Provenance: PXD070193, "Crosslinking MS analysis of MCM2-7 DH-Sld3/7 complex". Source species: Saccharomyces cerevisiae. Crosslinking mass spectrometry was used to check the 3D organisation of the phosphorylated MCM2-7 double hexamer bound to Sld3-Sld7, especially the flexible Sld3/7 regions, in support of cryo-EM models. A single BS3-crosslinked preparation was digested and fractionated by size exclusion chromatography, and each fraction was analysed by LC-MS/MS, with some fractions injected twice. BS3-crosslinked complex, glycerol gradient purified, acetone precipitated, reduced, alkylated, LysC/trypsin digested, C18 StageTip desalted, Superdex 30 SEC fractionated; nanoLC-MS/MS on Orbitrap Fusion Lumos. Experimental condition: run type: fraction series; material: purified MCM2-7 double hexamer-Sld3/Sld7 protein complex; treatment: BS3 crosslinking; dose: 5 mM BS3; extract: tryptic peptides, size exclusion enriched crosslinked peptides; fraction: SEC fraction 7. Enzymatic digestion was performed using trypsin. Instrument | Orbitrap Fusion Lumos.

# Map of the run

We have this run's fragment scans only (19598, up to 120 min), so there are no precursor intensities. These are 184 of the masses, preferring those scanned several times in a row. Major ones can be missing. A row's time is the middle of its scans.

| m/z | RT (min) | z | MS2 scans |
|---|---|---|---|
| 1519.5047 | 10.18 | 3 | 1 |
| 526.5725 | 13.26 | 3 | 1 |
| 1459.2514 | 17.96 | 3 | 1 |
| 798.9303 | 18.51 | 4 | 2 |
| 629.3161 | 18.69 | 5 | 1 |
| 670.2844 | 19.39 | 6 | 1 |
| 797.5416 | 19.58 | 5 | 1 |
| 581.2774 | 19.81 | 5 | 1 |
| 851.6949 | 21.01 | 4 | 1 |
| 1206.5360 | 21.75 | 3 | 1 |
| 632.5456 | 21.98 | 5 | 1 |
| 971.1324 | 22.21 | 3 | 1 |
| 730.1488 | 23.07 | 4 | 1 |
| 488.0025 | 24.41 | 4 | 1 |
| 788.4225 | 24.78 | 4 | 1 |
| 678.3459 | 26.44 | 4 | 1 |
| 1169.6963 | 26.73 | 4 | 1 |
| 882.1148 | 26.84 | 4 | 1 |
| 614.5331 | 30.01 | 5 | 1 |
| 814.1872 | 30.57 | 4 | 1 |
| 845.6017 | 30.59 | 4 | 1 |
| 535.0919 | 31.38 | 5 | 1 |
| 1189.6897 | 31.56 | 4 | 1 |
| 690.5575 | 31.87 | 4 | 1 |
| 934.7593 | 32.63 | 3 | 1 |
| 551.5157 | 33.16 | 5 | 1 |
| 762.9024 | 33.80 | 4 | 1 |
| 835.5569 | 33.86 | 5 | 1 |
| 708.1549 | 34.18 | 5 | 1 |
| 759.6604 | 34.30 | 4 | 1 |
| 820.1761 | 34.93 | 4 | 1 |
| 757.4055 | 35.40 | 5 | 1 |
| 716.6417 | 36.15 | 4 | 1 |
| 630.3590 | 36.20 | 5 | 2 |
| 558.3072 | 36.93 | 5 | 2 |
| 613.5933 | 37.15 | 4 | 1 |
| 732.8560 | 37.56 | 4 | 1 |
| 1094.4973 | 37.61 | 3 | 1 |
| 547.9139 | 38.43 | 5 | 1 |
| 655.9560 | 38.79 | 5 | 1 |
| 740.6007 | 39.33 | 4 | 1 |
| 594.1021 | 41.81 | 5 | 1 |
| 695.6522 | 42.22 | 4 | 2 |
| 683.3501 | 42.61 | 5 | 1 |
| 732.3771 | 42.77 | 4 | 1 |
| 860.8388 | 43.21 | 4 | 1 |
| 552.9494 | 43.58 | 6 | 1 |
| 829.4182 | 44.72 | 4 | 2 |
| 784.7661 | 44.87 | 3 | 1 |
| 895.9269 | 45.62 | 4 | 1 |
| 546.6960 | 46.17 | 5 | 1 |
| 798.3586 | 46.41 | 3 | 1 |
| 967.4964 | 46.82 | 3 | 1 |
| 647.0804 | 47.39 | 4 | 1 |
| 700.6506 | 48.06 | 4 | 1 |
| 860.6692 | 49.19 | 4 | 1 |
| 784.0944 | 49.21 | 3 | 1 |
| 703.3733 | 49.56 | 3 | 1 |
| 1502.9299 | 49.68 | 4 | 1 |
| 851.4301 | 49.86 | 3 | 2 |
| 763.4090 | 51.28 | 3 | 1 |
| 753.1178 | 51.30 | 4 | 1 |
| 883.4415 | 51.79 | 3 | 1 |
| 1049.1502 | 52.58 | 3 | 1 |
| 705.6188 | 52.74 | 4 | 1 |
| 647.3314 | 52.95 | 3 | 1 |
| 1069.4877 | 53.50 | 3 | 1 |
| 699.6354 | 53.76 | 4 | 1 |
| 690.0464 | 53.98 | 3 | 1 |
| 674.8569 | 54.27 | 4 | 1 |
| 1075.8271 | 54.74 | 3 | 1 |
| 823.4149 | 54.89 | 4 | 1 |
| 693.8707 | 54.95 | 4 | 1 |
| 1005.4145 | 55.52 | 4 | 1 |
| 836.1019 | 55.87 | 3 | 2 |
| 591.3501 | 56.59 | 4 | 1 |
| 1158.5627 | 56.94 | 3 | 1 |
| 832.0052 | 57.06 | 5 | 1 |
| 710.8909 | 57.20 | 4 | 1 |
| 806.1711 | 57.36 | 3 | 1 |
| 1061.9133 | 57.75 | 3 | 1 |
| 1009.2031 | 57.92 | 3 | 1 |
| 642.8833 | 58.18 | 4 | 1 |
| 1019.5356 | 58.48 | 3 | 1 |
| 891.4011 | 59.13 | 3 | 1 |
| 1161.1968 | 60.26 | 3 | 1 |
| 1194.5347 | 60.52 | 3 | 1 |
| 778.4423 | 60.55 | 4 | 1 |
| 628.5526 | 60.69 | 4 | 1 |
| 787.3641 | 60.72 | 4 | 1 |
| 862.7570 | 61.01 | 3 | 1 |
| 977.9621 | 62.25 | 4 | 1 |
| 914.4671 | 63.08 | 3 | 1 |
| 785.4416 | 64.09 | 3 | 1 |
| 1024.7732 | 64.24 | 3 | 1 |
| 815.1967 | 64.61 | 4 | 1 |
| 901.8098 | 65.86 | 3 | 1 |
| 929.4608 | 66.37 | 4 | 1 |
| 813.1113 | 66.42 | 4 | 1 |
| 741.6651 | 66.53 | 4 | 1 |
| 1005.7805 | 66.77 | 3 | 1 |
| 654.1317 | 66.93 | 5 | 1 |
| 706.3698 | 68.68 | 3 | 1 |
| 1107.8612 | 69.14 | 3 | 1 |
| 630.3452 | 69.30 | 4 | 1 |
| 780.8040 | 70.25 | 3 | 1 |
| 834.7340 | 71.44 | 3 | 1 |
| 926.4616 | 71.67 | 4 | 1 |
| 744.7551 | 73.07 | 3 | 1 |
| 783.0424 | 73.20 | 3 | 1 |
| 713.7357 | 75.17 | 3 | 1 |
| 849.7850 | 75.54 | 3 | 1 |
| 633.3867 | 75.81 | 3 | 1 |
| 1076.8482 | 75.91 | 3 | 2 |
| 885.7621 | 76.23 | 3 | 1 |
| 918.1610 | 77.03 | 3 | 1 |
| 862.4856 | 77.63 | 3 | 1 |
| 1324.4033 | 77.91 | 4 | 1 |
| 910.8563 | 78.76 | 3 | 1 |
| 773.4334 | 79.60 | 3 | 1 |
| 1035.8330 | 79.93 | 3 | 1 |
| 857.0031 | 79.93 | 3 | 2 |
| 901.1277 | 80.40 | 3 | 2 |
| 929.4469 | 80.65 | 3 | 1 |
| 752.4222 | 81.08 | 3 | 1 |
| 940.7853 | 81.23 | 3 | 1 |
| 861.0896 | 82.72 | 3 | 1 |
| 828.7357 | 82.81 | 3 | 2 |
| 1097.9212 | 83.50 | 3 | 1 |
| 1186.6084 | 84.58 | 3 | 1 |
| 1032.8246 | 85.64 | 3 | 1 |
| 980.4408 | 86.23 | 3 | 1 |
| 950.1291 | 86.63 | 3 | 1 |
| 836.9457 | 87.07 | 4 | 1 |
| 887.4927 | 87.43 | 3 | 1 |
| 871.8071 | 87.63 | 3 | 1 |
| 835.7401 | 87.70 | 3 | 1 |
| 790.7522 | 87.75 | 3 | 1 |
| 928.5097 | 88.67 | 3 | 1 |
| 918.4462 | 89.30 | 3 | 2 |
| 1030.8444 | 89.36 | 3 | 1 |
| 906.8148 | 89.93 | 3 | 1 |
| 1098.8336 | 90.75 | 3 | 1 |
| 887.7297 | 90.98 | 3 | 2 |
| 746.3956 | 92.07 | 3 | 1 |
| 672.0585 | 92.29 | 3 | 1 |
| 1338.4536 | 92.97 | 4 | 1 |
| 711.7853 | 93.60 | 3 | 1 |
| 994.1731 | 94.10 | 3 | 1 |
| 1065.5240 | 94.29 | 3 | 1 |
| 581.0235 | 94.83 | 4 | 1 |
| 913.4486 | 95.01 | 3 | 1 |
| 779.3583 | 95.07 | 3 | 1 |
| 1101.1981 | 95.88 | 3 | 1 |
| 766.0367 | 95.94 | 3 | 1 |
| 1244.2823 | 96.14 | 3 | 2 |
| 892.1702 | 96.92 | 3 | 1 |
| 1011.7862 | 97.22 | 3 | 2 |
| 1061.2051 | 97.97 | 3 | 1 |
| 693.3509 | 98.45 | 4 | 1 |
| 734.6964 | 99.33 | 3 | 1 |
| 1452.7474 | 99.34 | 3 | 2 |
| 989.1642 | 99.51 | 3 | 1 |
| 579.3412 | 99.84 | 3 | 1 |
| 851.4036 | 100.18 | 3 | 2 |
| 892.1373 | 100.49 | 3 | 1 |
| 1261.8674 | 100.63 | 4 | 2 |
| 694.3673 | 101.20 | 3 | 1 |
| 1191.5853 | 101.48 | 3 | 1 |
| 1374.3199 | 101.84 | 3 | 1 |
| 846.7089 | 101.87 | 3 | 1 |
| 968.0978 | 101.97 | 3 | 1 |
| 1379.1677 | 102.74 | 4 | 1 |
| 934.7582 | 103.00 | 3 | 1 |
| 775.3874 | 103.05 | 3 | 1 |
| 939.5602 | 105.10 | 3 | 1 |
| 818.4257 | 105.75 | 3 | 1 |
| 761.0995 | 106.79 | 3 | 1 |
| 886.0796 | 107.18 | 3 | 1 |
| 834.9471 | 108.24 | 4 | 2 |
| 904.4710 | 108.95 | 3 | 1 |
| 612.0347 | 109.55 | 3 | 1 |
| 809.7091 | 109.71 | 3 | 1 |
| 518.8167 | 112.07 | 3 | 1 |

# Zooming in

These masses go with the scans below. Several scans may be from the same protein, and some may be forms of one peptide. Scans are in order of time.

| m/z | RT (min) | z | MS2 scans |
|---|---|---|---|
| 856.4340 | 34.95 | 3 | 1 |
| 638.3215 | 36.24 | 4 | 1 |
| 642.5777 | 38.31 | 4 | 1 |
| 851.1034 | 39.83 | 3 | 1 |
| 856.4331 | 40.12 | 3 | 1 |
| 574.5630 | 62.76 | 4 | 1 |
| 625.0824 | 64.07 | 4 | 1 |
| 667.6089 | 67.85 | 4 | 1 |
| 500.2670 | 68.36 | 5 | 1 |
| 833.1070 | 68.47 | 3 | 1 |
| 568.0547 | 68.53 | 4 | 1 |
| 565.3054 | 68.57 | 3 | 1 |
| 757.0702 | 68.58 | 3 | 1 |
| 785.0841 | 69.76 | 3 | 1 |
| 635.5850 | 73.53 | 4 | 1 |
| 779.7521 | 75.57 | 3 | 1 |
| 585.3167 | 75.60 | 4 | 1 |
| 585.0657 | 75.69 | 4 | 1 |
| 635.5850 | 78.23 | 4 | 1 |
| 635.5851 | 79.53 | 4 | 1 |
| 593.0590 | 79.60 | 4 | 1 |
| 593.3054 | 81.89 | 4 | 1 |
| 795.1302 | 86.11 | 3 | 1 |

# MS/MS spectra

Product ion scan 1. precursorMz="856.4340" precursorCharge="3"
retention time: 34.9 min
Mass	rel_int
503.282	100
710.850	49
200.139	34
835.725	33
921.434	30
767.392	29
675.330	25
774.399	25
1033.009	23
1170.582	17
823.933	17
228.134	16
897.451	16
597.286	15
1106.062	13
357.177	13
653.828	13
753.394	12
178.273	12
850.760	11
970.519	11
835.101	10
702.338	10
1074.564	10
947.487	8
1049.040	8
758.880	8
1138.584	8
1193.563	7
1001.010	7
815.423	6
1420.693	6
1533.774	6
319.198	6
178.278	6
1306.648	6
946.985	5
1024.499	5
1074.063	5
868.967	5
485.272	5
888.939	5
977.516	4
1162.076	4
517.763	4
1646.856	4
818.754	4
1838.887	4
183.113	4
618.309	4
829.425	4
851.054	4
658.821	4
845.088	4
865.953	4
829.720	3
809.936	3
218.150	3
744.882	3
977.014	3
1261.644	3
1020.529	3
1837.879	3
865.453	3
Fragment annotation: 503.282 = y5 | 710.850 = b13++ | 200.139 = a2 | 921.434 = y9 | 767.392 = b14++ | 675.330 = y7 | 774.399 = y8 | 1033.009 = b19++ | 1170.582 = y22++ | 823.933 = b15++ | 228.134 = b2 | 897.451 = b16++ | 597.286 = b11++ | 1106.062 = y21++ | 357.177 = b3 | 653.828 = b12++ | 850.760 = precursor-NH3+++ | 970.519 = y10-CH4SO | 835.101 = precursor-CH4SO+++ | 702.338 = b13-NH3++ | 1074.564 = y21-CH4SO++ M+1 | 947.487 = b17++ M+1 | 1049.040 = y20++ | 758.880 = b14-NH3++ | 1138.584 = y22-CH4SO++ | 1193.563 = b11 | 815.423 = b15-NH3++ | 1420.693 = b13 | 1533.774 = b14 | 319.198 = y3 | 1306.648 = b12 | 946.985 = b17++ | 1024.499 = b19-NH3++ | 1074.063 = y21-CH4SO++ | 485.272 = y5-H2O | 888.939 = b16-NH3++ | 977.516 = y18++ M+1 | 1162.076 = y22-NH3++ | 517.763 = y10++ | 1646.856 = b15 | 618.309 = y6 | 218.150 = y2 | 977.014 = y18++ | 1261.644 = y12 | 1020.529 = y19++
Likeliest peptide: NLENGSHLRGDINILM[Oxidation]VGDPSTAK
Est. probability: 99%

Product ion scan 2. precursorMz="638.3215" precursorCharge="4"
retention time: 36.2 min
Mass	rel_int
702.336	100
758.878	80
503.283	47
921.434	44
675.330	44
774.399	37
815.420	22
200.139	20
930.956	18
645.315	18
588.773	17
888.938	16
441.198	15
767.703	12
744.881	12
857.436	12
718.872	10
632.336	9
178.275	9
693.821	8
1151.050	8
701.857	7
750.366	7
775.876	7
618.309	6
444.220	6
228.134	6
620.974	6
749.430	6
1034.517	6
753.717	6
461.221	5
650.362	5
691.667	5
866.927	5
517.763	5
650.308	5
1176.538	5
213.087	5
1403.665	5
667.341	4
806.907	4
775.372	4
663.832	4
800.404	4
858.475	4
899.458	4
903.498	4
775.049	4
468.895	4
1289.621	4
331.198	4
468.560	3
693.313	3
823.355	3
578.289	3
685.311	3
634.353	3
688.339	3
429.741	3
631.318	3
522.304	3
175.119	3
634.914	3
Fragment annotation: 702.336 = b13++ | 758.878 = b14++ | 503.283 = y5 | 921.434 = y9 | 675.330 = y7 | 774.399 = y8 | 815.420 = b15++ | 200.139 = a2 | 645.315 = b12++ | 588.773 = b11++ | 888.938 = b16++ | 857.436 = y9-CH4SO | 693.821 = b13-NH3++ | 750.366 = b14-NH3++ | 618.309 = y6 | 228.134 = b2 | 1034.517 = y10 | 461.221 = y9++ | 517.763 = y10++ | 1176.538 = b11 | 213.087 = internal DP | 1403.665 = b13 | 806.907 = b15-NH3++ | 775.049 = y22+++ | 468.895 = b13+++ M+1 | 1289.621 = b12 | 468.560 = b13+++
Likeliest peptide: NLEN[Ammonia-loss]GSHLRGDINILM[Oxidation]VGDPSTAK
Est. probability: 30%
Could also be: something else [70%]

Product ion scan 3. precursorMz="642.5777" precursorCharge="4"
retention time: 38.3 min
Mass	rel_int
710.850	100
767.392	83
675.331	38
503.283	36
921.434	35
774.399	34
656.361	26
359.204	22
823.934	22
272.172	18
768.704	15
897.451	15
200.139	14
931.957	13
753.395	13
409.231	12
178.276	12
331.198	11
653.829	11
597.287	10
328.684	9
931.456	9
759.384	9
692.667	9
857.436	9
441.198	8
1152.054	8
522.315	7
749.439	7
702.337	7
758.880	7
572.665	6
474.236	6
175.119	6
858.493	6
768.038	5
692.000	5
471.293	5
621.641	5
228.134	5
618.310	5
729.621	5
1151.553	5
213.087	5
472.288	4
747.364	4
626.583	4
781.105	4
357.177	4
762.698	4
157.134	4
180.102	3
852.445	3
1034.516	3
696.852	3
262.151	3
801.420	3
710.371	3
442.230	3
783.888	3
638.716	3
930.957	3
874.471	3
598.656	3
The same neutral mass as scan 1, in a different charge state, but 3 min later. Shared peaks include that scan's b14++, b15++, b16++, y5, y6, y7, y8 and y9.
Fragment annotation: 710.850 = b13++ | 767.392 = b14++ | 675.331 = y7 | 503.283 = y5 | 921.434 = y9 | 774.399 = y8 | 823.934 = b15++ | 897.451 = b16++ | 200.139 = a2 | 653.829 = b12++ | 597.287 = b11++ | 759.384 = b14-NH3++ M+1 | 857.436 = y9-CH4SO | 702.337 = b13-NH3++ | 758.880 = b14-NH3++ | 474.236 = b13+++ | 228.134 = b2 | 618.310 = y6 | 213.087 = internal DP | 357.177 = b3 | 1034.516 = y10
Likeliest peptide: NLENGSHLRGDINILM[Oxidation]VGDPSTAK
Est. probability: 90%

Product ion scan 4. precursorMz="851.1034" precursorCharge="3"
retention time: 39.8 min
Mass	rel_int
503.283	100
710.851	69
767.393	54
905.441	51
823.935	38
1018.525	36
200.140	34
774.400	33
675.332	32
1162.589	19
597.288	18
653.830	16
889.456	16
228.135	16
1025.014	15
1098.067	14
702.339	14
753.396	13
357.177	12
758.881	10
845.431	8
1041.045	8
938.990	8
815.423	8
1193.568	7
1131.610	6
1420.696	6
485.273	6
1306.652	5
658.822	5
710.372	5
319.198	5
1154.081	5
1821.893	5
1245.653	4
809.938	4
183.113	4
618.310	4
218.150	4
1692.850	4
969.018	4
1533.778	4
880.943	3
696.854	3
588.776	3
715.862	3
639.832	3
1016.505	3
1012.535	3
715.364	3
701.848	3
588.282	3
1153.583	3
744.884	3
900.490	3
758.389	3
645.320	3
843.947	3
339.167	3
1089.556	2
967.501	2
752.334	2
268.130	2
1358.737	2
Against scan 1, the neutral mass is about 15.99 Da lighter. Recurring here: scan 1's b14++, b15++, y2, y3, y5, y6, y7 and y8. Moved by the same mass, divided by the ion's charge: scan 1's b16++ to 889.456, b17++ to 938.990, b19++ to 1025.014, y9 to 905.441, y12 to 1245.653.
Fragment annotation: 503.283 = y5 | 710.851 = b13++ | 767.393 = b14++ | 905.441 = y9 | 823.935 = b15++ | 1018.525 = y10 | 200.140 = a2 | 774.400 = y8 | 675.332 = y7 | 1162.589 = y22++ | 597.288 = b11++ | 653.830 = b12++ | 889.456 = b16++ | 228.135 = b2 | 1025.014 = b19++ | 1098.067 = y21++ | 702.339 = b13-NH3++ | 357.177 = b3 | 758.881 = b14-NH3++ | 845.431 = precursor-NH3+++ | 1041.045 = y20++ | 938.990 = b17++ | 815.423 = b15-NH3++ | 1193.568 = b11 | 1131.610 = y11 | 1420.696 = b13 | 485.273 = y5-H2O | 1306.652 = b12 | 319.198 = y3 | 1154.081 = y22-NH3++ | 1245.653 = y12 | 618.310 = y6 | 218.150 = y2 | 969.018 = y18++ | 1533.778 = b14 | 880.943 = b16-NH3++ | 588.776 = b11-NH3++ | 1016.505 = b19-NH3++ | 1012.535 = y19++ | 701.848 = b13-H2O++ | 588.282 = b11-H2O++ | 1153.583 = y22-H2O++ | 900.490 = y17++ | 758.389 = b14-H2O++ | 645.320 = b12-NH3++ | 843.947 = y16++ | 339.167 = b3-H2O | 1089.556 = y21-NH3++ | 967.501 = b18++ | 752.334 = b7 | 1358.737 = y13
Likeliest peptide: NLENGSHLRGDINILMVGDPSTAK
Est. probability: 99%

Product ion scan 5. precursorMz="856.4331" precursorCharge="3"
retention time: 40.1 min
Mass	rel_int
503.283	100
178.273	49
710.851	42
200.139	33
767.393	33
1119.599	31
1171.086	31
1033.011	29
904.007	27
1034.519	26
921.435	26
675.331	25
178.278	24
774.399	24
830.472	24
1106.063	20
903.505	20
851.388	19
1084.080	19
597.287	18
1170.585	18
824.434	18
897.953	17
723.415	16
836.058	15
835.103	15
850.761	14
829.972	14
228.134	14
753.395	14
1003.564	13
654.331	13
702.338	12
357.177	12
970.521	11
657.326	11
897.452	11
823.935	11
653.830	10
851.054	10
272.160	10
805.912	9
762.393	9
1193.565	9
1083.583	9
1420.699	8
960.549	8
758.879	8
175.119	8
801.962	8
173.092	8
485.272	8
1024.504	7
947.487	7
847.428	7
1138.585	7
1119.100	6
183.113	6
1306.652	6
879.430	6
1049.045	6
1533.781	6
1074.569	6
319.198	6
Same precursor as scan 1, but 5 min later. Recurring here: scan 1's y3, y5, y7, y8, y9, y20++, y21++ and y22++.
Fragment annotation: 503.283 = y5 | 710.851 = b13++ | 200.139 = a2 | 767.393 = b14++ | 1171.086 = y22++ M+1 | 1033.011 = b19++ | 1034.519 = y10 | 921.435 = y9 | 675.331 = y7 | 774.399 = y8 | 1106.063 = y21++ | 597.287 = b11++ | 1170.585 = y22++ | 824.434 = b15++ M+1 | 897.953 = b16++ M+1 | 835.103 = precursor-CH4SO+++ | 850.761 = precursor-NH3+++ | 228.134 = b2 | 654.331 = b12++ M+1 | 702.338 = b13-NH3++ | 357.177 = b3 | 970.521 = y10-CH4SO | 657.326 = y7-H2O | 897.452 = b16++ | 823.935 = b15++ | 653.830 = b12++ | 1193.565 = b11 | 1420.699 = b13 | 758.879 = b14-NH3++ | 173.092 = internal TA | 485.272 = y5-H2O | 1024.504 = b19-NH3++ | 1138.585 = y22-CH4SO++ | 1306.652 = b12 | 1049.045 = y20++ | 1533.781 = b14 | 319.198 = y3
Likeliest peptide: NLENGSHLRGDINILM[Oxidation]VGDPSTAK
Est. probability: 99%

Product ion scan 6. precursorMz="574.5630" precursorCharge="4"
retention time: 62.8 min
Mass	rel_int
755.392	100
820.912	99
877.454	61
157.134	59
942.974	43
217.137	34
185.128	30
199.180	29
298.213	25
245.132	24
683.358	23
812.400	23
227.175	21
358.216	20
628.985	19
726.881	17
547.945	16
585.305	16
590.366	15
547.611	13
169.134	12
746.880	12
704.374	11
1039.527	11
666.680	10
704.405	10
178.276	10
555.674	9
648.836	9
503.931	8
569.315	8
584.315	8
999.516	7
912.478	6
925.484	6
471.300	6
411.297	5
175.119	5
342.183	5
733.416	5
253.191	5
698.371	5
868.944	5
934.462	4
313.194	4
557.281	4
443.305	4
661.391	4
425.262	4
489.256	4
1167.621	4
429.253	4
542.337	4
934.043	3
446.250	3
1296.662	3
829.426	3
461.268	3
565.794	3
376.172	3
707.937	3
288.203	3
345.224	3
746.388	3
Fragment annotation: 755.392 = y14++ | 820.912 = y15++ | 877.454 = y16++ | 157.134 = a2 | 942.974 = y17++ | 217.137 = internal LM-CO | 185.128 = b2 | 199.180 = internal IL-CO | 298.213 = b3 | 245.132 = internal LM | 683.358 = y6 | 812.400 = y7 | 227.175 = internal IL | 358.216 = internal LLM | 628.985 = y17+++ | 726.881 = y13++ | 547.945 = y15+++ M+1 | 585.305 = y16+++ | 547.611 = y15+++ | 746.880 = y14-NH3++ | 704.374 = y19+++ | 1039.527 = y9 | 666.680 = y18+++ | 648.836 = y11++ | 503.931 = y14+++ | 569.315 = y5 | 584.315 = y10++ | 999.516 = y18++ | 925.484 = y8 | 471.300 = internal ILLM | 411.297 = b4 | 175.119 = y1 | 342.183 = y6++ | 733.416 = b14-H2O++ | 698.371 = y12++ | 868.944 = y16-NH3++ | 934.462 = y17-NH3++ | 425.262 = y3 | 489.256 = internal LMLM | 1167.621 = y10 | 542.337 = b5 | 1296.662 = y11 | 376.172 = internal MLM | 288.203 = y2 | 746.388 = y14-H2O++
Likeliest peptide: AILLMLMGGVEKNLENGSHLR
Est. probability: 99%

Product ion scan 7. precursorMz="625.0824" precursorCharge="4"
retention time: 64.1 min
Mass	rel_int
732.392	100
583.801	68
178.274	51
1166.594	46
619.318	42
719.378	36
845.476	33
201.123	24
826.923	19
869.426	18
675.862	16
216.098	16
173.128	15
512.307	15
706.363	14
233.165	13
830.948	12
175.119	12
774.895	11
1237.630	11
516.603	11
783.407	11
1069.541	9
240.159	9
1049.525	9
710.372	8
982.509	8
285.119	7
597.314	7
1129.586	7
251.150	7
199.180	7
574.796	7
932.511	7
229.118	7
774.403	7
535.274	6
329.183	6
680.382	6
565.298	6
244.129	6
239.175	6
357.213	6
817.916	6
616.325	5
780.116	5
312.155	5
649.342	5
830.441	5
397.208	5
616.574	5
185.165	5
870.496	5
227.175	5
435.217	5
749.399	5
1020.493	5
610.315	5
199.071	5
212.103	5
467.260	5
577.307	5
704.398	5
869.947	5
Fragment annotation: 732.392 = b6 | 583.801 = y10++ | 1166.594 = y10 | 719.378 = y13++ | 845.476 = b7 | 201.123 = internal LS | 826.923 = y15++ | 869.426 = y7 | 675.862 = y12++ | 216.098 = internal SQ | 173.128 = internal LS-CO | 706.363 = y6 | 774.895 = y14-NH3++ | 1237.630 = y11 | 783.407 = y14++ | 1069.541 = y9 | 710.372 = y13-H2O++ | 982.509 = y8 | 1129.586 = b10-H2O | 251.150 = internal HI | 199.180 = internal IL-CO | 574.796 = y10-H2O++ | 932.511 = b8 | 229.118 = internal DI | 774.403 = y14-H2O++ | 535.274 = y9++ | 329.183 = internal LSQ | 565.298 = b10-H2O++ | 244.129 = b2 | 357.213 = b3 | 817.916 = y15-H2O++ | 649.342 = y5 | 227.175 = internal IL | 435.217 = y7++ | 749.399 = b14-H2O++ | 610.315 = y11-H2O++ | 704.398 = a6
Likeliest peptide: KDIFDILSQSLAPSIYGHDHIK
Est. probability: 99%

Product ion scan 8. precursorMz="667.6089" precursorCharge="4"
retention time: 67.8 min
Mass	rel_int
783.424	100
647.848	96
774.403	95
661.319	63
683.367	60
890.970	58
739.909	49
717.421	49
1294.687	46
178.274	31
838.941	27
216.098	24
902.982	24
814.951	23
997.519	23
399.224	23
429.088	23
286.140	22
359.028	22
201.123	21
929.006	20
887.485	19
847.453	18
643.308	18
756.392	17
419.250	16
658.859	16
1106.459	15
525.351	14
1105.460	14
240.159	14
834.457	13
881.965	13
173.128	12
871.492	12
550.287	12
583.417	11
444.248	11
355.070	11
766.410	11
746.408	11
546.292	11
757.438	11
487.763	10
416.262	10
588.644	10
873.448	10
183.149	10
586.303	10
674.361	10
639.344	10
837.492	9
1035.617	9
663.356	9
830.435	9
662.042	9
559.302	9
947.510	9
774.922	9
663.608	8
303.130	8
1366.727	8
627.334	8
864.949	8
Fragment annotation: 783.424 = y14++ | 647.848 = y11++ | 774.403 = b6 | 661.319 = b5 | 683.367 = y12++ | 890.970 = y16++ | 739.909 = y13++ | 1294.687 = y11 | 838.941 = y15-NH3++ | 216.098 = internal SQ | 997.519 = y8 | 399.224 = b3 | 286.140 = b2 | 201.123 = internal LS | 887.485 = b7 | 847.453 = y15++ | 643.308 = b5-H2O | 756.392 = b6-H2O | 525.351 = y4 | 834.457 = y7 | 881.965 = y16-H2O++ | 173.128 = internal LS-CO | 444.248 = b7++ | 746.408 = a6 | 546.292 = b4 | 487.763 = b8++ | 586.303 = b10-H2O++ | 674.361 = y12-H2O++ | 663.356 = precursor-NH3++++ | 947.510 = y17++ | 663.608 = precursor-NH3++++ M+1 | 303.130 = internal SQS
Likeliest peptide: K[Acetyl]DIFDILSQSLAPSIYGHDHIKK
Est. probability: 75%
Could also be: [Acetyl]-KDIFDILSQSLAPSIYGHDHIKK [15%]

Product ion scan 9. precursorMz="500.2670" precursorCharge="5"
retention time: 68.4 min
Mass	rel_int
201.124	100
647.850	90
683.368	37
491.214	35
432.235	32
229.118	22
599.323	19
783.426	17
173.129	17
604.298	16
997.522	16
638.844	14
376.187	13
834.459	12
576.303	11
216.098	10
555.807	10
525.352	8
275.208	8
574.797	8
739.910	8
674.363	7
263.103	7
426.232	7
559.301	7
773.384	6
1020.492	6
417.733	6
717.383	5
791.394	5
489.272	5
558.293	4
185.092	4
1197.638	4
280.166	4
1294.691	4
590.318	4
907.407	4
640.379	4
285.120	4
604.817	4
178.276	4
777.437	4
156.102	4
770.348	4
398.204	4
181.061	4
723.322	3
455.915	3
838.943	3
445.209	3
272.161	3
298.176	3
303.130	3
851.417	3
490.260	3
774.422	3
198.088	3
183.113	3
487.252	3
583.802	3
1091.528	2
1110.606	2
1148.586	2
Fragment annotation: 201.124 = a2 | 647.850 = y11++ | 683.368 = y12++ | 491.214 = b4 | 432.235 = y11+++ | 229.118 = b2 | 599.323 = y10++ | 783.426 = y14++ | 604.298 = b5 | 997.522 = y8 | 638.844 = y11-H2O++ | 376.187 = b3 | 834.459 = y7 | 576.303 = a5 | 216.098 = internal SQ | 555.807 = y9++ | 525.352 = y4 | 275.208 = y2 | 739.910 = y13++ | 674.363 = y12-H2O++ | 263.103 = internal FD | 417.733 = y7++ | 717.383 = b6 | 489.272 = internal IFDI | 185.092 = internal PS | 1197.638 = y10 | 280.166 = internal PSI-H2O | 1294.691 = y11 | 590.318 = y10-H2O++ | 640.379 = y5 | 285.120 = internal SQS-H2O | 777.437 = y6 | 455.915 = y12+++ | 838.943 = y15-NH3++ | 272.161 = internal SLA | 298.176 = internal PSI | 303.130 = internal SQS | 490.260 = y8-H2O++ | 774.422 = y14-H2O++ | 198.088 = internal SQ-H2O | 1110.606 = y9
Likeliest peptide: DIFDILSQSLAPSIYGHDHIKK
Est. probability: 99%

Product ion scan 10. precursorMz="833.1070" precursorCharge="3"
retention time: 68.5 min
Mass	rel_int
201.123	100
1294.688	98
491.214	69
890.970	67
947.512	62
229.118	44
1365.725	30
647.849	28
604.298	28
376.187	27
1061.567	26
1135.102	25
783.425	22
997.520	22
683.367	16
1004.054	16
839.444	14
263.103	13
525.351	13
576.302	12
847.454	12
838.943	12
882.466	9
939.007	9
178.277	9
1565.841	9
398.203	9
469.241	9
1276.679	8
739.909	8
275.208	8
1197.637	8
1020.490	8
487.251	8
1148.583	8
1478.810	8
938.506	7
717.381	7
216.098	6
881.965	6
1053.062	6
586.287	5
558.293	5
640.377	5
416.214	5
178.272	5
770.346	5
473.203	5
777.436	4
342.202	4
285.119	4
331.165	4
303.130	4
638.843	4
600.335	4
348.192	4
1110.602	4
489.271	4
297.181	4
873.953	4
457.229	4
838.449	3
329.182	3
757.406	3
The same neutral mass as scan 9, in a different charge state and at about the same time. Recurring here: that scan's y8, y9, y10, y11, y11++, y12++, y13++ and y14++.
Fragment annotation: 201.123 = a2 | 1294.688 = y11 | 491.214 = b4 | 890.970 = y16++ | 947.512 = y17++ | 229.118 = b2 | 1365.725 = y12 | 647.849 = y11++ | 604.298 = b5 | 376.187 = b3 | 1061.567 = y19++ | 1135.102 = y20++ | 783.425 = y14++ | 997.520 = y8 | 683.367 = y12++ | 1004.054 = y18++ | 839.444 = y15-NH3++ M+1 | 263.103 = internal FD | 525.351 = y4 | 576.302 = a5 | 847.454 = y15++ | 838.943 = y15-NH3++ | 882.466 = y16-H2O++ M+1 | 939.007 = y17-NH3++ | 1565.841 = y14 | 1276.679 = y11-H2O | 739.909 = y13++ | 275.208 = y2 | 1197.637 = y10 | 1478.810 = y13 | 938.506 = y17-H2O++ | 717.381 = b6 | 216.098 = internal SQ | 881.965 = y16-H2O++ | 1053.062 = y19-NH3++ | 586.287 = b5-H2O | 640.377 = y5 | 416.214 = internal LSQS | 473.203 = b4-H2O | 777.436 = y6 | 342.202 = internal DIL | 285.119 = internal SQS-H2O | 303.130 = internal SQS | 638.843 = y11-H2O++ | 348.192 = a3 | 1110.602 = y9 | 489.271 = internal IFDI | 838.449 = y15-H2O++ | 329.182 = internal LSQ
Likeliest peptide: DIFDILSQSLAPSIYGHDHIKK
Est. probability: 99%

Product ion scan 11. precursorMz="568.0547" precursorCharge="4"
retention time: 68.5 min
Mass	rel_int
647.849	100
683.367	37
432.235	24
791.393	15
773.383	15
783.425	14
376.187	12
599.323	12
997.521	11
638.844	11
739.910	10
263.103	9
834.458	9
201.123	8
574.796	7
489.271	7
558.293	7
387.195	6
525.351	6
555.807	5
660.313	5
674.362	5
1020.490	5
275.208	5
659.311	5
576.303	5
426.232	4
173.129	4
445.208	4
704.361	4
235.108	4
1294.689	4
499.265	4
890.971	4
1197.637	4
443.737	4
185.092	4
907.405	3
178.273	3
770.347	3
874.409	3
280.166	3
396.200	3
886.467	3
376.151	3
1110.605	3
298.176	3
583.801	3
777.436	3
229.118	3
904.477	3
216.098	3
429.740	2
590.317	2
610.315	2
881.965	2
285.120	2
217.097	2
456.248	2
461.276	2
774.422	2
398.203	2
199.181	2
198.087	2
Relative to scan 9, the neutral mass is about 228.11 Da lighter. The peaks in common include scan 9's y10, y10++, y11, y11++, y11+++, y12++, y13++ and y14++. Shifted by that mass: that scan's b4 to 263.103 (b2 here), b5 to 376.187 (b3 here), b6 to 489.271 (b4 here).
Fragment annotation: 647.849 = y11++ | 683.367 = y12++ | 432.235 = y11+++ | 791.393 = b7 | 773.383 = b7-H2O | 783.425 = y14++ | 376.187 = b3 | 599.323 = y10++ | 997.521 = y8 | 638.844 = y11-H2O++ | 739.910 = y13++ | 263.103 = b2 | 834.458 = y7 | 201.123 = internal LS | 489.271 = b4 | 558.293 = b5-H2O | 525.351 = y4 | 555.807 = y9++ | 674.362 = y12-H2O++ | 275.208 = y2 | 576.303 = b5 | 173.129 = internal LS-CO | 704.361 = b6 | 235.108 = a2 | 1294.689 = y11 | 499.265 = y8++ | 890.971 = y16++ | 1197.637 = y10 | 185.092 = internal PS | 280.166 = internal PSI-H2O | 886.467 = b8-H2O | 1110.605 = y9 | 298.176 = internal PSI | 777.436 = y6 | 229.118 = internal DI | 904.477 = b8 | 216.098 = internal SQ | 590.317 = y10-H2O++ | 881.965 = y16-H2O++ | 461.276 = a4 | 774.422 = y14-H2O++ | 198.087 = internal SQ-H2O
Likeliest peptide: FDILSQSLAPSIYGHDHIKK
Est. probability: 99%

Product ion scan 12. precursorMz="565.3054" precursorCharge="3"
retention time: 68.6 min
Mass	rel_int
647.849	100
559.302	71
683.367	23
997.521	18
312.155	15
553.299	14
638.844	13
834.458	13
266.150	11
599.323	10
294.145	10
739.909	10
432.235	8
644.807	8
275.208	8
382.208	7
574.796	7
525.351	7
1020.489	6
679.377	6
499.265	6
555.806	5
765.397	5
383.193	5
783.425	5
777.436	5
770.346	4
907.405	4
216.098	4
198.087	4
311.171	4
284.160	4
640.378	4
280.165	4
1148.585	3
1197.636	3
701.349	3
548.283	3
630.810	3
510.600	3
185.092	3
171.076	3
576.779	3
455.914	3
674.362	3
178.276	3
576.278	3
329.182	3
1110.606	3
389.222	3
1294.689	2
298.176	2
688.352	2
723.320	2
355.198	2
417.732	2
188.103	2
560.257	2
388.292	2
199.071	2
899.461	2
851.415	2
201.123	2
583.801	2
Relative to scan 11, the neutral mass is about 575.30 Da lighter. The peaks in common include that scan's y9++, y10, y10++, y11, y11++, y12++, y13++ and y14++. Shifted by that mass: that scan's b7 to 216.098 (b2 here), b8 to 329.182 (b3 here).
Fragment annotation: 647.849 = y11++ | 559.302 = precursor-H2O+++ | 683.367 = y12++ | 997.521 = y8 | 312.155 = b3-NH3 | 638.844 = y11-H2O++ | 834.458 = y7 | 599.323 = y10++ | 739.909 = y13++ | 644.807 = b12-H2O++ | 275.208 = y2 | 382.208 = b4-H2O | 525.351 = y4 | 679.377 = b7-H2O | 499.265 = y8++ | 555.806 = y9++ | 765.397 = b14-H2O++ | 383.193 = b4-NH3 | 783.425 = y14++ | 777.436 = y6 | 216.098 = b2 | 198.087 = b2-H2O | 311.171 = b3-H2O | 640.378 = y5 | 280.165 = internal PSI-H2O | 1197.636 = y10 | 701.349 = b13-H2O++ | 185.092 = internal PS | 576.779 = b11-H2O++ M+1 | 455.914 = y12+++ | 674.362 = y12-H2O++ | 576.278 = b11-H2O++ | 329.182 = b3 | 1110.606 = y9 | 389.222 = y6++ | 1294.689 = y11 | 298.176 = internal PSI | 417.732 = y7++ | 188.103 = a2 | 388.292 = y3 | 199.071 = b2-NH3 | 899.461 = b9-H2O | 201.123 = internal SL
Likeliest peptide: QSLAPSIYGHDHIKK
Est. probability: 99%

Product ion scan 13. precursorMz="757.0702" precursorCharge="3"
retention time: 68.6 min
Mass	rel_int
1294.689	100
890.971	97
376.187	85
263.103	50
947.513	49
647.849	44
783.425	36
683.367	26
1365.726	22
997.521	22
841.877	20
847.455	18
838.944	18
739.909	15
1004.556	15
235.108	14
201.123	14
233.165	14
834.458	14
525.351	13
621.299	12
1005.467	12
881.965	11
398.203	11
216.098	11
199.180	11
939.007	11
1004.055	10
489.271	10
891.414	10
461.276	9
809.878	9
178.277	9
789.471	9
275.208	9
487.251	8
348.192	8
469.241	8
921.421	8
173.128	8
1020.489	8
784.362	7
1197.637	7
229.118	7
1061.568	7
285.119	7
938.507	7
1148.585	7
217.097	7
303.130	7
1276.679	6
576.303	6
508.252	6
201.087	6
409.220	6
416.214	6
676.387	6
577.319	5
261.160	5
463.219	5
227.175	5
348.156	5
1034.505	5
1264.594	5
The same neutral mass as scan 11, at another charge and at about the same time. Shared peaks include that scan's y8, y10, y11, y11++, y12++, y13++, y14++ and y16++.
Fragment annotation: 1294.689 = y11 | 890.971 = y16++ | 376.187 = b3 | 263.103 = b2 | 947.513 = y17++ | 647.849 = y11++ | 783.425 = y14++ | 683.367 = y12++ | 1365.726 = y12 | 997.521 = y8 | 847.455 = y15++ | 838.944 = y15-NH3++ | 739.909 = y13++ | 1004.556 = y18++ M+1 | 235.108 = a2 | 201.123 = internal LS | 834.458 = y7 | 525.351 = y4 | 881.965 = y16-H2O++ | 216.098 = internal SQ | 199.180 = internal IL-CO | 939.007 = y17-NH3++ | 1004.055 = y18++ | 489.271 = b4 | 461.276 = a4 | 275.208 = y2 | 348.192 = a3 | 173.128 = internal LS-CO | 1197.637 = y10 | 229.118 = internal DI | 1061.568 = y19++ | 285.119 = internal SQS-H2O | 938.507 = y17-H2O++ | 303.130 = internal SQS | 1276.679 = y11-H2O | 576.303 = b5 | 409.220 = y7-NH3++ | 416.214 = internal LSQS | 227.175 = internal IL
Likeliest peptide: FDILSQSLAPSIYGHDHIKK
Est. probability: 99%

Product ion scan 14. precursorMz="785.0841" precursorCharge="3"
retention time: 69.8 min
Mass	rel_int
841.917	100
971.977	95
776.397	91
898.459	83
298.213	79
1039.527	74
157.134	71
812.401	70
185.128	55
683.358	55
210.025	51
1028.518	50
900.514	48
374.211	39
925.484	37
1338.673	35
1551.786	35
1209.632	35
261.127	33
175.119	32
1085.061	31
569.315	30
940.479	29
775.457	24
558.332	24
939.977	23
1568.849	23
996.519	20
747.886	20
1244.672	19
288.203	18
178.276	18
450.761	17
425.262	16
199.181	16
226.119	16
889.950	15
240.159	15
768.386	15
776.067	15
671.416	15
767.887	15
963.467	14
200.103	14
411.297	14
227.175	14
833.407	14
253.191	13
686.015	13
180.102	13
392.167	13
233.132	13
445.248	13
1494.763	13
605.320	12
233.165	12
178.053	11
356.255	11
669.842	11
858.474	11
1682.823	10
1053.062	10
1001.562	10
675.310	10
Relative to scan 6, this peptide measures about 58.01 Da heavier. Shared peaks include that scan's y1, y2, y3, y5, y6, y7, y8 and y9. Moved by the same mass, divided by the ion's charge: scan 6's y17++ to 971.977, y18++ to 1028.518, y18+++ to 686.015.
Fragment annotation: 841.917 = y15++ | 971.977 = y17++ | 776.397 = y14++ | 898.459 = y16++ | 298.213 = b3 | 1039.527 = y9 | 157.134 = a2 | 812.401 = y7 | 185.128 = b2 | 683.358 = y6 | 1028.518 = y18++ | 374.211 = internal LLM[Oxidation] | 925.484 = y8 | 1338.673 = y11 | 1551.786 = y14 | 1209.632 = y10 | 261.127 = internal LM[Oxidation] | 175.119 = y1 | 1085.061 = y19++ | 569.315 = y5 | 940.479 = y17-CH4SO++ M+1 | 558.332 = b5 | 939.977 = y17-CH4SO++ | 996.519 = y18-CH4SO++ | 747.886 = y13++ | 288.203 = y2 | 425.262 = y3 | 199.181 = internal IL-CO | 889.950 = y16-NH3++ | 768.386 = y14-NH3++ M+1 | 671.416 = b6 | 767.887 = y14-NH3++ | 963.467 = y17-NH3++ | 411.297 = b4 | 227.175 = internal IL | 833.407 = y15-NH3++ | 686.015 = y18+++ | 392.167 = internal M[Oxidation]LM | 233.132 = internal LM[Oxidation]-CO | 1494.763 = y13 | 605.320 = y10++ | 669.842 = y11++ | 1682.823 = y15 | 1053.062 = y19-CH4SO++
Likeliest peptide: AILLM[Oxidation]LMGGVEK[Acetyl]NLENGSHLR
Est. probability: 90%

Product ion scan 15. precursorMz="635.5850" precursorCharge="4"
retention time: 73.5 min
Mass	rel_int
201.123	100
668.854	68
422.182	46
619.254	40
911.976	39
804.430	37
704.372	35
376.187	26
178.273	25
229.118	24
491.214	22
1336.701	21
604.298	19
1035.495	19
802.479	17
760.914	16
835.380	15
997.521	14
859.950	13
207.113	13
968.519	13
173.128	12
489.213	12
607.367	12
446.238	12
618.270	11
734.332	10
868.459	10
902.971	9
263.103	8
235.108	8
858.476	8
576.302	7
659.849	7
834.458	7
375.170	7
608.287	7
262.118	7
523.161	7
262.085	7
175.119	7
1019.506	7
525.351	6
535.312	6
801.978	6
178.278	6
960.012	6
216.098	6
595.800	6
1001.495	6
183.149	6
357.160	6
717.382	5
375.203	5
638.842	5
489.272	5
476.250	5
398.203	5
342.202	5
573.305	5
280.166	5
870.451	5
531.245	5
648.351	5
Fragment annotation: no assignments
Likeliest peptide: unknown

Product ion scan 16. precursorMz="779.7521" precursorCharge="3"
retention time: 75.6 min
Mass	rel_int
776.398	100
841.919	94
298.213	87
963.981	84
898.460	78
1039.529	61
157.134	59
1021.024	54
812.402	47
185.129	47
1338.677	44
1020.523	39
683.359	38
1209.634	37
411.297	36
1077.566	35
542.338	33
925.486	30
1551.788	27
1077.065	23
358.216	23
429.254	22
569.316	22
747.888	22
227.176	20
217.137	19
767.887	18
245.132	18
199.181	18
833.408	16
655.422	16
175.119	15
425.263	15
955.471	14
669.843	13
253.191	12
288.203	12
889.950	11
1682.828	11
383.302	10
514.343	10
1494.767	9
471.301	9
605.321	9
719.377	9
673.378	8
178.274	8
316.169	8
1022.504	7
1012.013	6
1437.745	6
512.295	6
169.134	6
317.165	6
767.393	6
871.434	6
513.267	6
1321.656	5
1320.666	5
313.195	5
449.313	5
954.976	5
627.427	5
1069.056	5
Relative to scan 14, this peptide measures about 16.00 Da lighter. Recurring here: scan 14's y11++, y13, y13++, y14, y14++, y15, y15++ and y16++. Moved by the same mass, divided by the ion's charge: scan 14's b5 to 542.338, b6 to 655.422, y17++ to 963.981, y18++ to 1020.523, y19++ to 1077.065.
Fragment annotation: 776.398 = y14++ | 841.919 = y15++ | 298.213 = b3 | 963.981 = y17++ | 898.460 = y16++ | 1039.529 = y9 | 157.134 = a2 | 1021.024 = y18++ M+1 | 812.402 = y7 | 185.129 = b2 | 1338.677 = y11 | 1020.523 = y18++ | 683.359 = y6 | 1209.634 = y10 | 411.297 = b4 | 1077.566 = y19++ M+1 | 542.338 = b5 | 925.486 = y8 | 1551.788 = y14 | 1077.065 = y19++ | 358.216 = internal LLM | 569.316 = y5 | 747.888 = y13++ | 227.176 = internal IL | 217.137 = internal LM-CO | 767.887 = y14-NH3++ | 245.132 = internal LM | 199.181 = internal IL-CO | 833.408 = y15-NH3++ | 655.422 = b6 | 175.119 = y1 | 425.263 = y3 | 955.471 = y17-NH3++ | 669.843 = y11++ | 288.203 = y2 | 889.950 = y16-NH3++ | 1682.828 = y15 | 383.302 = a4 | 514.343 = a5 | 1494.767 = y13 | 471.301 = internal ILLM | 605.321 = y10++ | 719.377 = y12++ | 1022.504 = y9-NH3 | 1012.013 = y18-NH3++ | 1437.745 = y12 | 512.295 = y4 | 767.393 = y14-H2O++ | 513.267 = internal VEK[Acetyl]N | 1321.656 = y11-NH3 | 1320.666 = y11-H2O | 954.976 = y17-H2O++ | 627.427 = a6
Likeliest peptide: AILLMLMGGVEK[Acetyl]NLENGSHLR
Est. probability: 90%

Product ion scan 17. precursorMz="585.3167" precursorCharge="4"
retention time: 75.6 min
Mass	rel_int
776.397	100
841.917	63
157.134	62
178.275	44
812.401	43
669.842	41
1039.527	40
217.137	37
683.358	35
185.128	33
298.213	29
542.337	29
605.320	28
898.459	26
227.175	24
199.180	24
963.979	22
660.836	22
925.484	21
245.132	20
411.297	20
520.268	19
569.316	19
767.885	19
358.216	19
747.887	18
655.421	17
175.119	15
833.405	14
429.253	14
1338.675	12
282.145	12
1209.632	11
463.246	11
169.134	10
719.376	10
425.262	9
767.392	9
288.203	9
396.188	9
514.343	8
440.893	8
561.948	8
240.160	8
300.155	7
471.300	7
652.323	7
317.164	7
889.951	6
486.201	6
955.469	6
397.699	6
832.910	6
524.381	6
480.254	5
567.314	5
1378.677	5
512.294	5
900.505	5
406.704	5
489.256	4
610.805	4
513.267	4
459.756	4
Fragment annotation: 776.397 = y14++ | 841.917 = y15++ | 157.134 = a2 | 812.401 = y7 | 669.842 = y11++ | 1039.527 = y9 | 217.137 = internal LM-CO | 683.358 = y6 | 185.128 = b2 | 298.213 = b3 | 542.337 = b5 | 605.320 = y10++ | 898.459 = y16++ | 227.175 = internal IL | 199.180 = internal IL-CO | 963.979 = y17++ | 660.836 = y11-H2O++ | 925.484 = y8 | 245.132 = internal LM | 411.297 = b4 | 520.268 = y9++ | 569.316 = y5 | 767.885 = y14-NH3++ | 358.216 = internal LLM | 747.887 = y13++ | 655.421 = b6 | 175.119 = y1 | 833.405 = y15-NH3++ | 1338.675 = y11 | 282.145 = internal EK[Acetyl]-H2O | 1209.632 = y10 | 463.246 = y8++ | 719.376 = y12++ | 425.262 = y3 | 767.392 = y14-H2O++ | 288.203 = y2 | 514.343 = a5 | 300.155 = internal EK[Acetyl] | 471.300 = internal ILLM | 889.951 = y16-NH3++ | 955.469 = y17-NH3++ | 397.699 = y7-H2O++ | 832.910 = y15-H2O++ | 512.294 = y4 | 900.505 = b9 | 406.704 = y7++ | 489.256 = internal LMLM | 513.267 = internal VEK[Acetyl]N
Likeliest peptide: AILLMLMGGVEK[Acetyl]NLENGSHLR via the M+1 peak
Est. probability: 99%

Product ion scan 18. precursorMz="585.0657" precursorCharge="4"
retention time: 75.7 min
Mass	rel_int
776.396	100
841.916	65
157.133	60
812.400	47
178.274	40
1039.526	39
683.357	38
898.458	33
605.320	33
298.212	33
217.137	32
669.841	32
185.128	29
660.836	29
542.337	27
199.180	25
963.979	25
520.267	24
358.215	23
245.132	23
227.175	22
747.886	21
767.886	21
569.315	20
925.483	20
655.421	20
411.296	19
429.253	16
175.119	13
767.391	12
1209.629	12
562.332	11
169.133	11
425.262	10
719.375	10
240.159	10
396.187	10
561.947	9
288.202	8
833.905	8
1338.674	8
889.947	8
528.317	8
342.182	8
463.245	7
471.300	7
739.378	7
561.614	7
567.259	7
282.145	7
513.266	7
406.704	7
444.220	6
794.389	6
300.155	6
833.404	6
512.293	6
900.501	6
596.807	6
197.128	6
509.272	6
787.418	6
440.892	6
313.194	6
The same neutral mass as scan 16, in a different charge state and at about the same time. The peaks in common include that scan's y11, y11++, y12++, y13++, y14++, y15++, y16++ and y17++.
Fragment annotation: 776.396 = y14++ | 841.916 = y15++ | 157.133 = a2 | 812.400 = y7 | 1039.526 = y9 | 683.357 = y6 | 898.458 = y16++ | 605.320 = y10++ | 298.212 = b3 | 217.137 = internal LM-CO | 669.841 = y11++ | 185.128 = b2 | 660.836 = y11-H2O++ | 542.337 = b5 | 199.180 = internal IL-CO | 963.979 = y17++ | 520.267 = y9++ | 358.215 = internal LLM | 245.132 = internal LM | 227.175 = internal IL | 747.886 = y13++ | 767.886 = y14-NH3++ | 569.315 = y5 | 925.483 = y8 | 655.421 = b6 | 411.296 = b4 | 175.119 = y1 | 767.391 = y14-H2O++ | 1209.629 = y10 | 425.262 = y3 | 719.375 = y12++ | 561.947 = y15+++ M+1 | 288.202 = y2 | 833.905 = y15-NH3++ M+1 | 1338.674 = y11 | 889.947 = y16-NH3++ | 342.182 = y6++ | 463.245 = y8++ | 471.300 = internal ILLM | 739.378 = y13-NH3++ | 561.614 = y15+++ | 282.145 = internal EK[Acetyl]-H2O | 513.266 = internal VEK[Acetyl]N | 406.704 = y7++ | 794.389 = y7-H2O | 300.155 = internal EK[Acetyl] | 833.404 = y15-NH3++ | 512.293 = y4 | 900.501 = b9 | 596.807 = y10-NH3++
Likeliest peptide: AILLMLMGGVEK[Acetyl]NLENGSHLR
Est. probability: 90%

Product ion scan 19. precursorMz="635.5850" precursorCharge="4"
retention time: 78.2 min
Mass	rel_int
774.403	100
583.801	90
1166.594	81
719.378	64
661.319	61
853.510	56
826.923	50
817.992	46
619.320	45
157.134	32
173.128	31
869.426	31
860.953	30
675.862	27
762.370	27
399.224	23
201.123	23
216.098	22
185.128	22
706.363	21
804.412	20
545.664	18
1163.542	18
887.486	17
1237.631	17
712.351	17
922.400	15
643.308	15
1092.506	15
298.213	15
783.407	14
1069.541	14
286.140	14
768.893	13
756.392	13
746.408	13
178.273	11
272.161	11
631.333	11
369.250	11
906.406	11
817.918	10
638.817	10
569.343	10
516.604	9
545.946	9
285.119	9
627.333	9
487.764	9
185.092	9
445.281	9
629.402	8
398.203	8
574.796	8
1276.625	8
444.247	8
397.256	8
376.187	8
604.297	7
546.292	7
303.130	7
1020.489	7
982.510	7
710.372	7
Compared with scan 7, the neutral mass is about 42.01 Da heavier. The peaks in common include scan 7's y9, y10, y10++, y11, y12++, y13++, y14++ and y15++. Shifted by that mass: that scan's b2 to 286.140, b3 to 399.224, b6 to 774.403, b7 to 887.486.
Fragment annotation: 774.403 = b6 | 583.801 = y10++ | 1166.594 = y10 | 719.378 = y13++ | 661.319 = b5 | 826.923 = y15++ | 619.320 = y11++ | 157.134 = internal LA-CO | 173.128 = internal LS-CO | 869.426 = y7 | 675.862 = y12++ | 399.224 = b3 | 201.123 = internal LS | 216.098 = internal SQ | 185.128 = internal LA | 706.363 = y6 | 887.486 = b7 | 1237.631 = y11 | 643.308 = b5-H2O | 783.407 = y14++ | 1069.541 = y9 | 286.140 = b2 | 756.392 = b6-H2O | 746.408 = a6 | 272.161 = internal SLA | 631.333 = precursor-NH3++++ | 817.918 = y15-H2O++ | 285.119 = internal SQS-H2O | 487.764 = b8++ | 185.092 = internal PS | 574.796 = y10-H2O++ | 444.247 = b7++ | 397.256 = y3 | 376.187 = internal DIF | 546.292 = b4 | 303.130 = internal SQS | 982.510 = y8 | 710.372 = y13-H2O++
Likeliest peptide: [Acetyl]-KDIFDILSQSLAPSIYGHDHIK
Est. probability: 50%
Could also be: K[Acetyl]DIFDILSQSLAPSIYGHDHIK [40%]

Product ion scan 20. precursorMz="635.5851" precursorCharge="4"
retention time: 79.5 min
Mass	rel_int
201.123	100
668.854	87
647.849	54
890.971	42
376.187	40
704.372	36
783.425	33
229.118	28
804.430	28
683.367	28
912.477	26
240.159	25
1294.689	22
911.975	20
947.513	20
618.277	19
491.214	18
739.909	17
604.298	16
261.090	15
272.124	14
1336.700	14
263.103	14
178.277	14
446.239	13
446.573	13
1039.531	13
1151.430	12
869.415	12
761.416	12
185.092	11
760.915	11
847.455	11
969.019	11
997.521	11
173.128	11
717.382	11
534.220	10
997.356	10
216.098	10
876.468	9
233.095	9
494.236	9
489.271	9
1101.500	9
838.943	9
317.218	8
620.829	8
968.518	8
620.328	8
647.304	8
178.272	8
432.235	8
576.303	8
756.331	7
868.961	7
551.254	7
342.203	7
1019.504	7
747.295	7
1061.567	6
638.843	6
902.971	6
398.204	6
Compared with scan 10, the neutral mass is about 42.01 Da heavier. Shared peaks include scan 10's b2, b3, b4, b5 and b6. Shifted by that mass, divided by the ion's charge: scan 10's y2 to 317.218, y8 to 1039.531, y11 to 1336.700, y11++ to 668.854, y12++ to 704.372.
Fragment annotation: 201.123 = a2 | 668.854 = y11++ | 376.187 = b3 | 704.372 = y12++ | 229.118 = b2 | 804.430 = y14++ | 912.477 = y16++ M+1 | 911.975 = y16++ | 491.214 = b4 | 604.298 = b5 | 1336.700 = y11 | 263.103 = internal FD | 446.239 = y11+++ | 446.573 = y11+++ M+1 | 1039.531 = y8 | 761.416 = y13++ M+1 | 185.092 = internal PS | 760.915 = y13++ | 969.019 = y17++ M+1 | 717.382 = b6 | 216.098 = internal SQ | 876.468 = y7 | 489.271 = internal IFDI | 317.218 = y2 | 620.829 = y10++ M+1 | 968.518 = y17++ | 620.328 = y10++ | 576.303 = a5 | 342.203 = internal DIL | 1019.504 = b9 | 902.971 = y16-H2O++
Likeliest peptide: DIFDILSQSLAPSIYGHDHIK[Acetyl]K
Est. probability: 85%
Could also be: something else [15%]

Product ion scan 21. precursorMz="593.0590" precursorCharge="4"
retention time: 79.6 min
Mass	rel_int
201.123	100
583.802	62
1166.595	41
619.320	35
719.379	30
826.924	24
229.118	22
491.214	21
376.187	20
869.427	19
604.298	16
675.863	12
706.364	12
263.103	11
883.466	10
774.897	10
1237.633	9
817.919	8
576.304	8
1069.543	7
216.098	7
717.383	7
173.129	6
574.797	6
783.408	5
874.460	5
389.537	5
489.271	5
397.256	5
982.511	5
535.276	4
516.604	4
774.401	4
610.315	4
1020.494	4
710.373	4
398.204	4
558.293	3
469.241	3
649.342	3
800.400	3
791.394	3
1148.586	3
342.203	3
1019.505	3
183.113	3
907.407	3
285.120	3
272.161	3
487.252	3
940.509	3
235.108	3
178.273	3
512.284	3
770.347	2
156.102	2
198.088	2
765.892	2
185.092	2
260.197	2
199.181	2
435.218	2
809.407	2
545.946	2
Compared with scan 9, this peptide measures about 128.09 Da lighter. The peaks in common include that scan's b2, b3, b4, b5 and b6. Moved by the same mass: scan 9's y4 to 397.256 (y3 here), y5 to 512.284 (y4 here), y6 to 649.342 (y5 here), y7 to 706.364 (y6 here), y8 to 869.427 (y7 here).
Fragment annotation: 201.123 = a2 | 583.802 = y10++ | 1166.595 = y10 | 619.320 = y11++ | 719.379 = y13++ | 826.924 = y15++ | 229.118 = b2 | 491.214 = b4 | 376.187 = b3 | 869.427 = y7 | 604.298 = b5 | 675.863 = y12++ | 706.364 = y6 | 263.103 = internal FD | 883.466 = y16++ | 774.897 = y14-NH3++ | 1237.633 = y11 | 817.919 = y15-H2O++ | 576.304 = a5 | 1069.543 = y9 | 216.098 = internal SQ | 717.383 = b6 | 574.797 = y10-H2O++ | 783.408 = y14++ | 874.460 = y16-H2O++ | 389.537 = y10+++ | 489.271 = internal IFDI | 397.256 = y3 | 982.511 = y8 | 535.276 = y9++ | 774.401 = y14-H2O++ | 610.315 = y11-H2O++ | 710.373 = y13-H2O++ | 649.342 = y5 | 1148.586 = y10-H2O | 342.203 = internal DIL | 1019.505 = b9 | 272.161 = internal SLA | 235.108 = internal FD-CO | 512.284 = y4 | 198.088 = internal SQ-H2O | 185.092 = internal PS | 260.197 = y2 | 435.218 = y7++
Likeliest peptide: DIFDILSQSLAPSIYGHDHIK
Est. probability: 99%

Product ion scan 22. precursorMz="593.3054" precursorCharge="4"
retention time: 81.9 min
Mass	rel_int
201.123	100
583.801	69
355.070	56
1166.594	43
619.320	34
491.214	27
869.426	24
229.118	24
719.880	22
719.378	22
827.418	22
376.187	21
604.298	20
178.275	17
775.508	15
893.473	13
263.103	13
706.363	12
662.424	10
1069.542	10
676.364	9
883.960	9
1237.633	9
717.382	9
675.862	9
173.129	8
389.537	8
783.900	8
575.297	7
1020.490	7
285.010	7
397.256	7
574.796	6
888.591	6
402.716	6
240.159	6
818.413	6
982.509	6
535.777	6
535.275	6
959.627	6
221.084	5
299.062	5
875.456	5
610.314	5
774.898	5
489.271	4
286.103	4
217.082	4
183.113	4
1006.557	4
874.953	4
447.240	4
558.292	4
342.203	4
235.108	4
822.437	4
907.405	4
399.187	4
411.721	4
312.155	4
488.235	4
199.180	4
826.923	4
Relative to scan 21, the neutral mass is about 0.99 Da heavier. The peaks in common include scan 21's y9++, y10, y10++, y10+++, y11, y11++, y12++ and y13++. Shifted by that mass, divided by the ion's charge: that scan's b9 to 1020.490, y14++ to 783.900, y15++ to 827.418, y16++ to 883.960.
Fragment annotation: 201.123 = a2 | 583.801 = y10++ | 1166.594 = y10 | 619.320 = y11++ | 491.214 = b4 | 869.426 = y7 | 229.118 = b2 | 719.880 = y13++ M+1 | 719.378 = y13++ | 827.418 = y15++ | 376.187 = b3 | 604.298 = b5 | 263.103 = internal FD | 706.363 = y6 | 1069.542 = y9 | 676.364 = y12++ M+1 | 883.960 = y16++ | 1237.633 = y11 | 717.382 = b6 | 675.862 = y12++ | 389.537 = y10+++ | 783.900 = y14++ | 575.297 = y10-H2O++ M+1 | 1020.490 = b9 | 397.256 = y3 | 574.796 = y10-H2O++ | 818.413 = y15-H2O++ | 982.509 = y8 | 535.777 = y9++ M+1 | 535.275 = y9++ | 875.456 = y16-H2O++ M+1 | 610.314 = y11-H2O++ | 774.898 = y14-H2O++ | 489.271 = internal IFDI | 217.082 = internal SQ[Deamidated] | 874.953 = y16-H2O++ | 342.203 = internal DIL | 235.108 = internal FD-CO
Likeliest peptide: DIFDILSQ[Deamidated]SLAPSIYGHDHIK
Est. probability: 98%

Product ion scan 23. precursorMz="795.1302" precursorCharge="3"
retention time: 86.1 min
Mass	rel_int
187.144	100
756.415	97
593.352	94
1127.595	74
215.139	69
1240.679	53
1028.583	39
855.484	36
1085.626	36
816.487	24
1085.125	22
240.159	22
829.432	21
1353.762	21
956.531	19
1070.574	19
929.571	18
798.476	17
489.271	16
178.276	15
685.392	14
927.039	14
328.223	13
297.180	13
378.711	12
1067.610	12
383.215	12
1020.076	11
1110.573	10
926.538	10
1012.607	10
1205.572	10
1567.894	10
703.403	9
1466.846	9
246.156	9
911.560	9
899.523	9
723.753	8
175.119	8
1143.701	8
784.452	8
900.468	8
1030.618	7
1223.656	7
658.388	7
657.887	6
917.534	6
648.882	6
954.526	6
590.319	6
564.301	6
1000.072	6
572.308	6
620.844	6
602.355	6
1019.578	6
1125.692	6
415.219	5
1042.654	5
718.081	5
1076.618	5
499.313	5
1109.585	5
Fragment annotation: 187.144 = internal TL-CO | 756.415 = y6 | 593.352 = y5 | 1127.595 = y10 | 215.139 = internal TL | 1240.679 = y11 | 855.484 = y7 | 1353.762 = y12 | 956.531 = y8 | 1070.574 = y9 | 328.223 = internal TLI | 297.180 = y5++ | 378.711 = y6++ | 383.215 = y3 | 1020.076 = y18-NH3++ M+1 | 1110.573 = y10-NH3 | 1567.894 = y14 | 1466.846 = y13 | 246.156 = y2 | 175.119 = y1 | 784.452 = y14++ | 1223.656 = y11-NH3 | 648.882 = b12-NH3++ | 564.301 = y10++ | 620.844 = y11++ | 1019.578 = y18-NH3++ | 1109.585 = y10-H2O
Likeliest peptide: NTLIGFK[Acetyl]TLILGNTVYPLHAR
Est. probability: 85%
Could also be: something else [15%]

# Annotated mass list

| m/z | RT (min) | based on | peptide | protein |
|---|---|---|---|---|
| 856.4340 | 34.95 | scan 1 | NLENGSHLRGDINILM[Oxidation]VGDPSTAK | MCM3 |
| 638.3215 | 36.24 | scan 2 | NLEN[Ammonia-loss]GSHLRGDINILM[Oxidation]VGDPSTAK (only a guess) | MCM3, if the peptide is right |
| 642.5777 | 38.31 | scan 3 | NLENGSHLRGDINILM[Oxidation]VGDPSTAK | MCM3 |
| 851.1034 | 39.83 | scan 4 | NLENGSHLRGDINILMVGDPSTAK | MCM3 |
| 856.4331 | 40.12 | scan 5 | NLENGSHLRGDINILM[Oxidation]VGDPSTAK | MCM3 |
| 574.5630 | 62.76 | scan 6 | AILLMLMGGVEKNLENGSHLR | MCM3 |
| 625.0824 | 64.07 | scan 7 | KDIFDILSQSLAPSIYGHDHIK | MCM3 |
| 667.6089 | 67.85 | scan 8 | K[Acetyl]DIFDILSQSLAPSIYGHDHIKK (site uncertain) | MCM3 |
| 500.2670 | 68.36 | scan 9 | DIFDILSQSLAPSIYGHDHIKK | MCM3 |
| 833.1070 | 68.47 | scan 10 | DIFDILSQSLAPSIYGHDHIKK | MCM3 |
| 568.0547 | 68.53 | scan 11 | FDILSQSLAPSIYGHDHIKK | MCM3 |
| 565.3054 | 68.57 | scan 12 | QSLAPSIYGHDHIKK | MCM3 |
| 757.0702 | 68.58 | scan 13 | FDILSQSLAPSIYGHDHIKK | MCM3 |
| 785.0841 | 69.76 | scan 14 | AILLM[Oxidation]LMGGVEK[Acetyl]NLENGSHLR | MCM3 |
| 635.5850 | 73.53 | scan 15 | unknown | - |
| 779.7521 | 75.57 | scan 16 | AILLMLMGGVEK[Acetyl]NLENGSHLR | MCM3 |
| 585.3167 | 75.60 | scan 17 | AILLMLMGGVEK[Acetyl]NLENGSHLR via the M+1 peak | MCM3 |
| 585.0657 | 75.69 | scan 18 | AILLMLMGGVEK[Acetyl]NLENGSHLR | MCM3 |
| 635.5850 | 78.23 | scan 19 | [Acetyl]-KDIFDILSQSLAPSIYGHDHIK (site uncertain) | MCM3 |
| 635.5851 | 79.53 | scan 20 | DIFDILSQSLAPSIYGHDHIK[Acetyl]K | MCM3 |
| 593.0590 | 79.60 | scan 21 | DIFDILSQSLAPSIYGHDHIK | MCM3 |
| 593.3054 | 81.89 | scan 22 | DIFDILSQ[Deamidated]SLAPSIYGHDHIK | MCM3 |
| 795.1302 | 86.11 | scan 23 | NTLIGFK[Acetyl]TLILGNTVYPLHAR | MCM3 |

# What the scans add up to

- Scans 1, 3, 4, 5, 6, 7, 8, 9, 10, 11, 12, 13, 14, 16, 17, 18, 19, 20, 21, 22 and 23: 9 peptides of DNA replication licensing factor MCM3 (MCM3, P24279). These scans cover residues 312-332 and 357-415 of its 971 residues. Scan 2 may belong here too.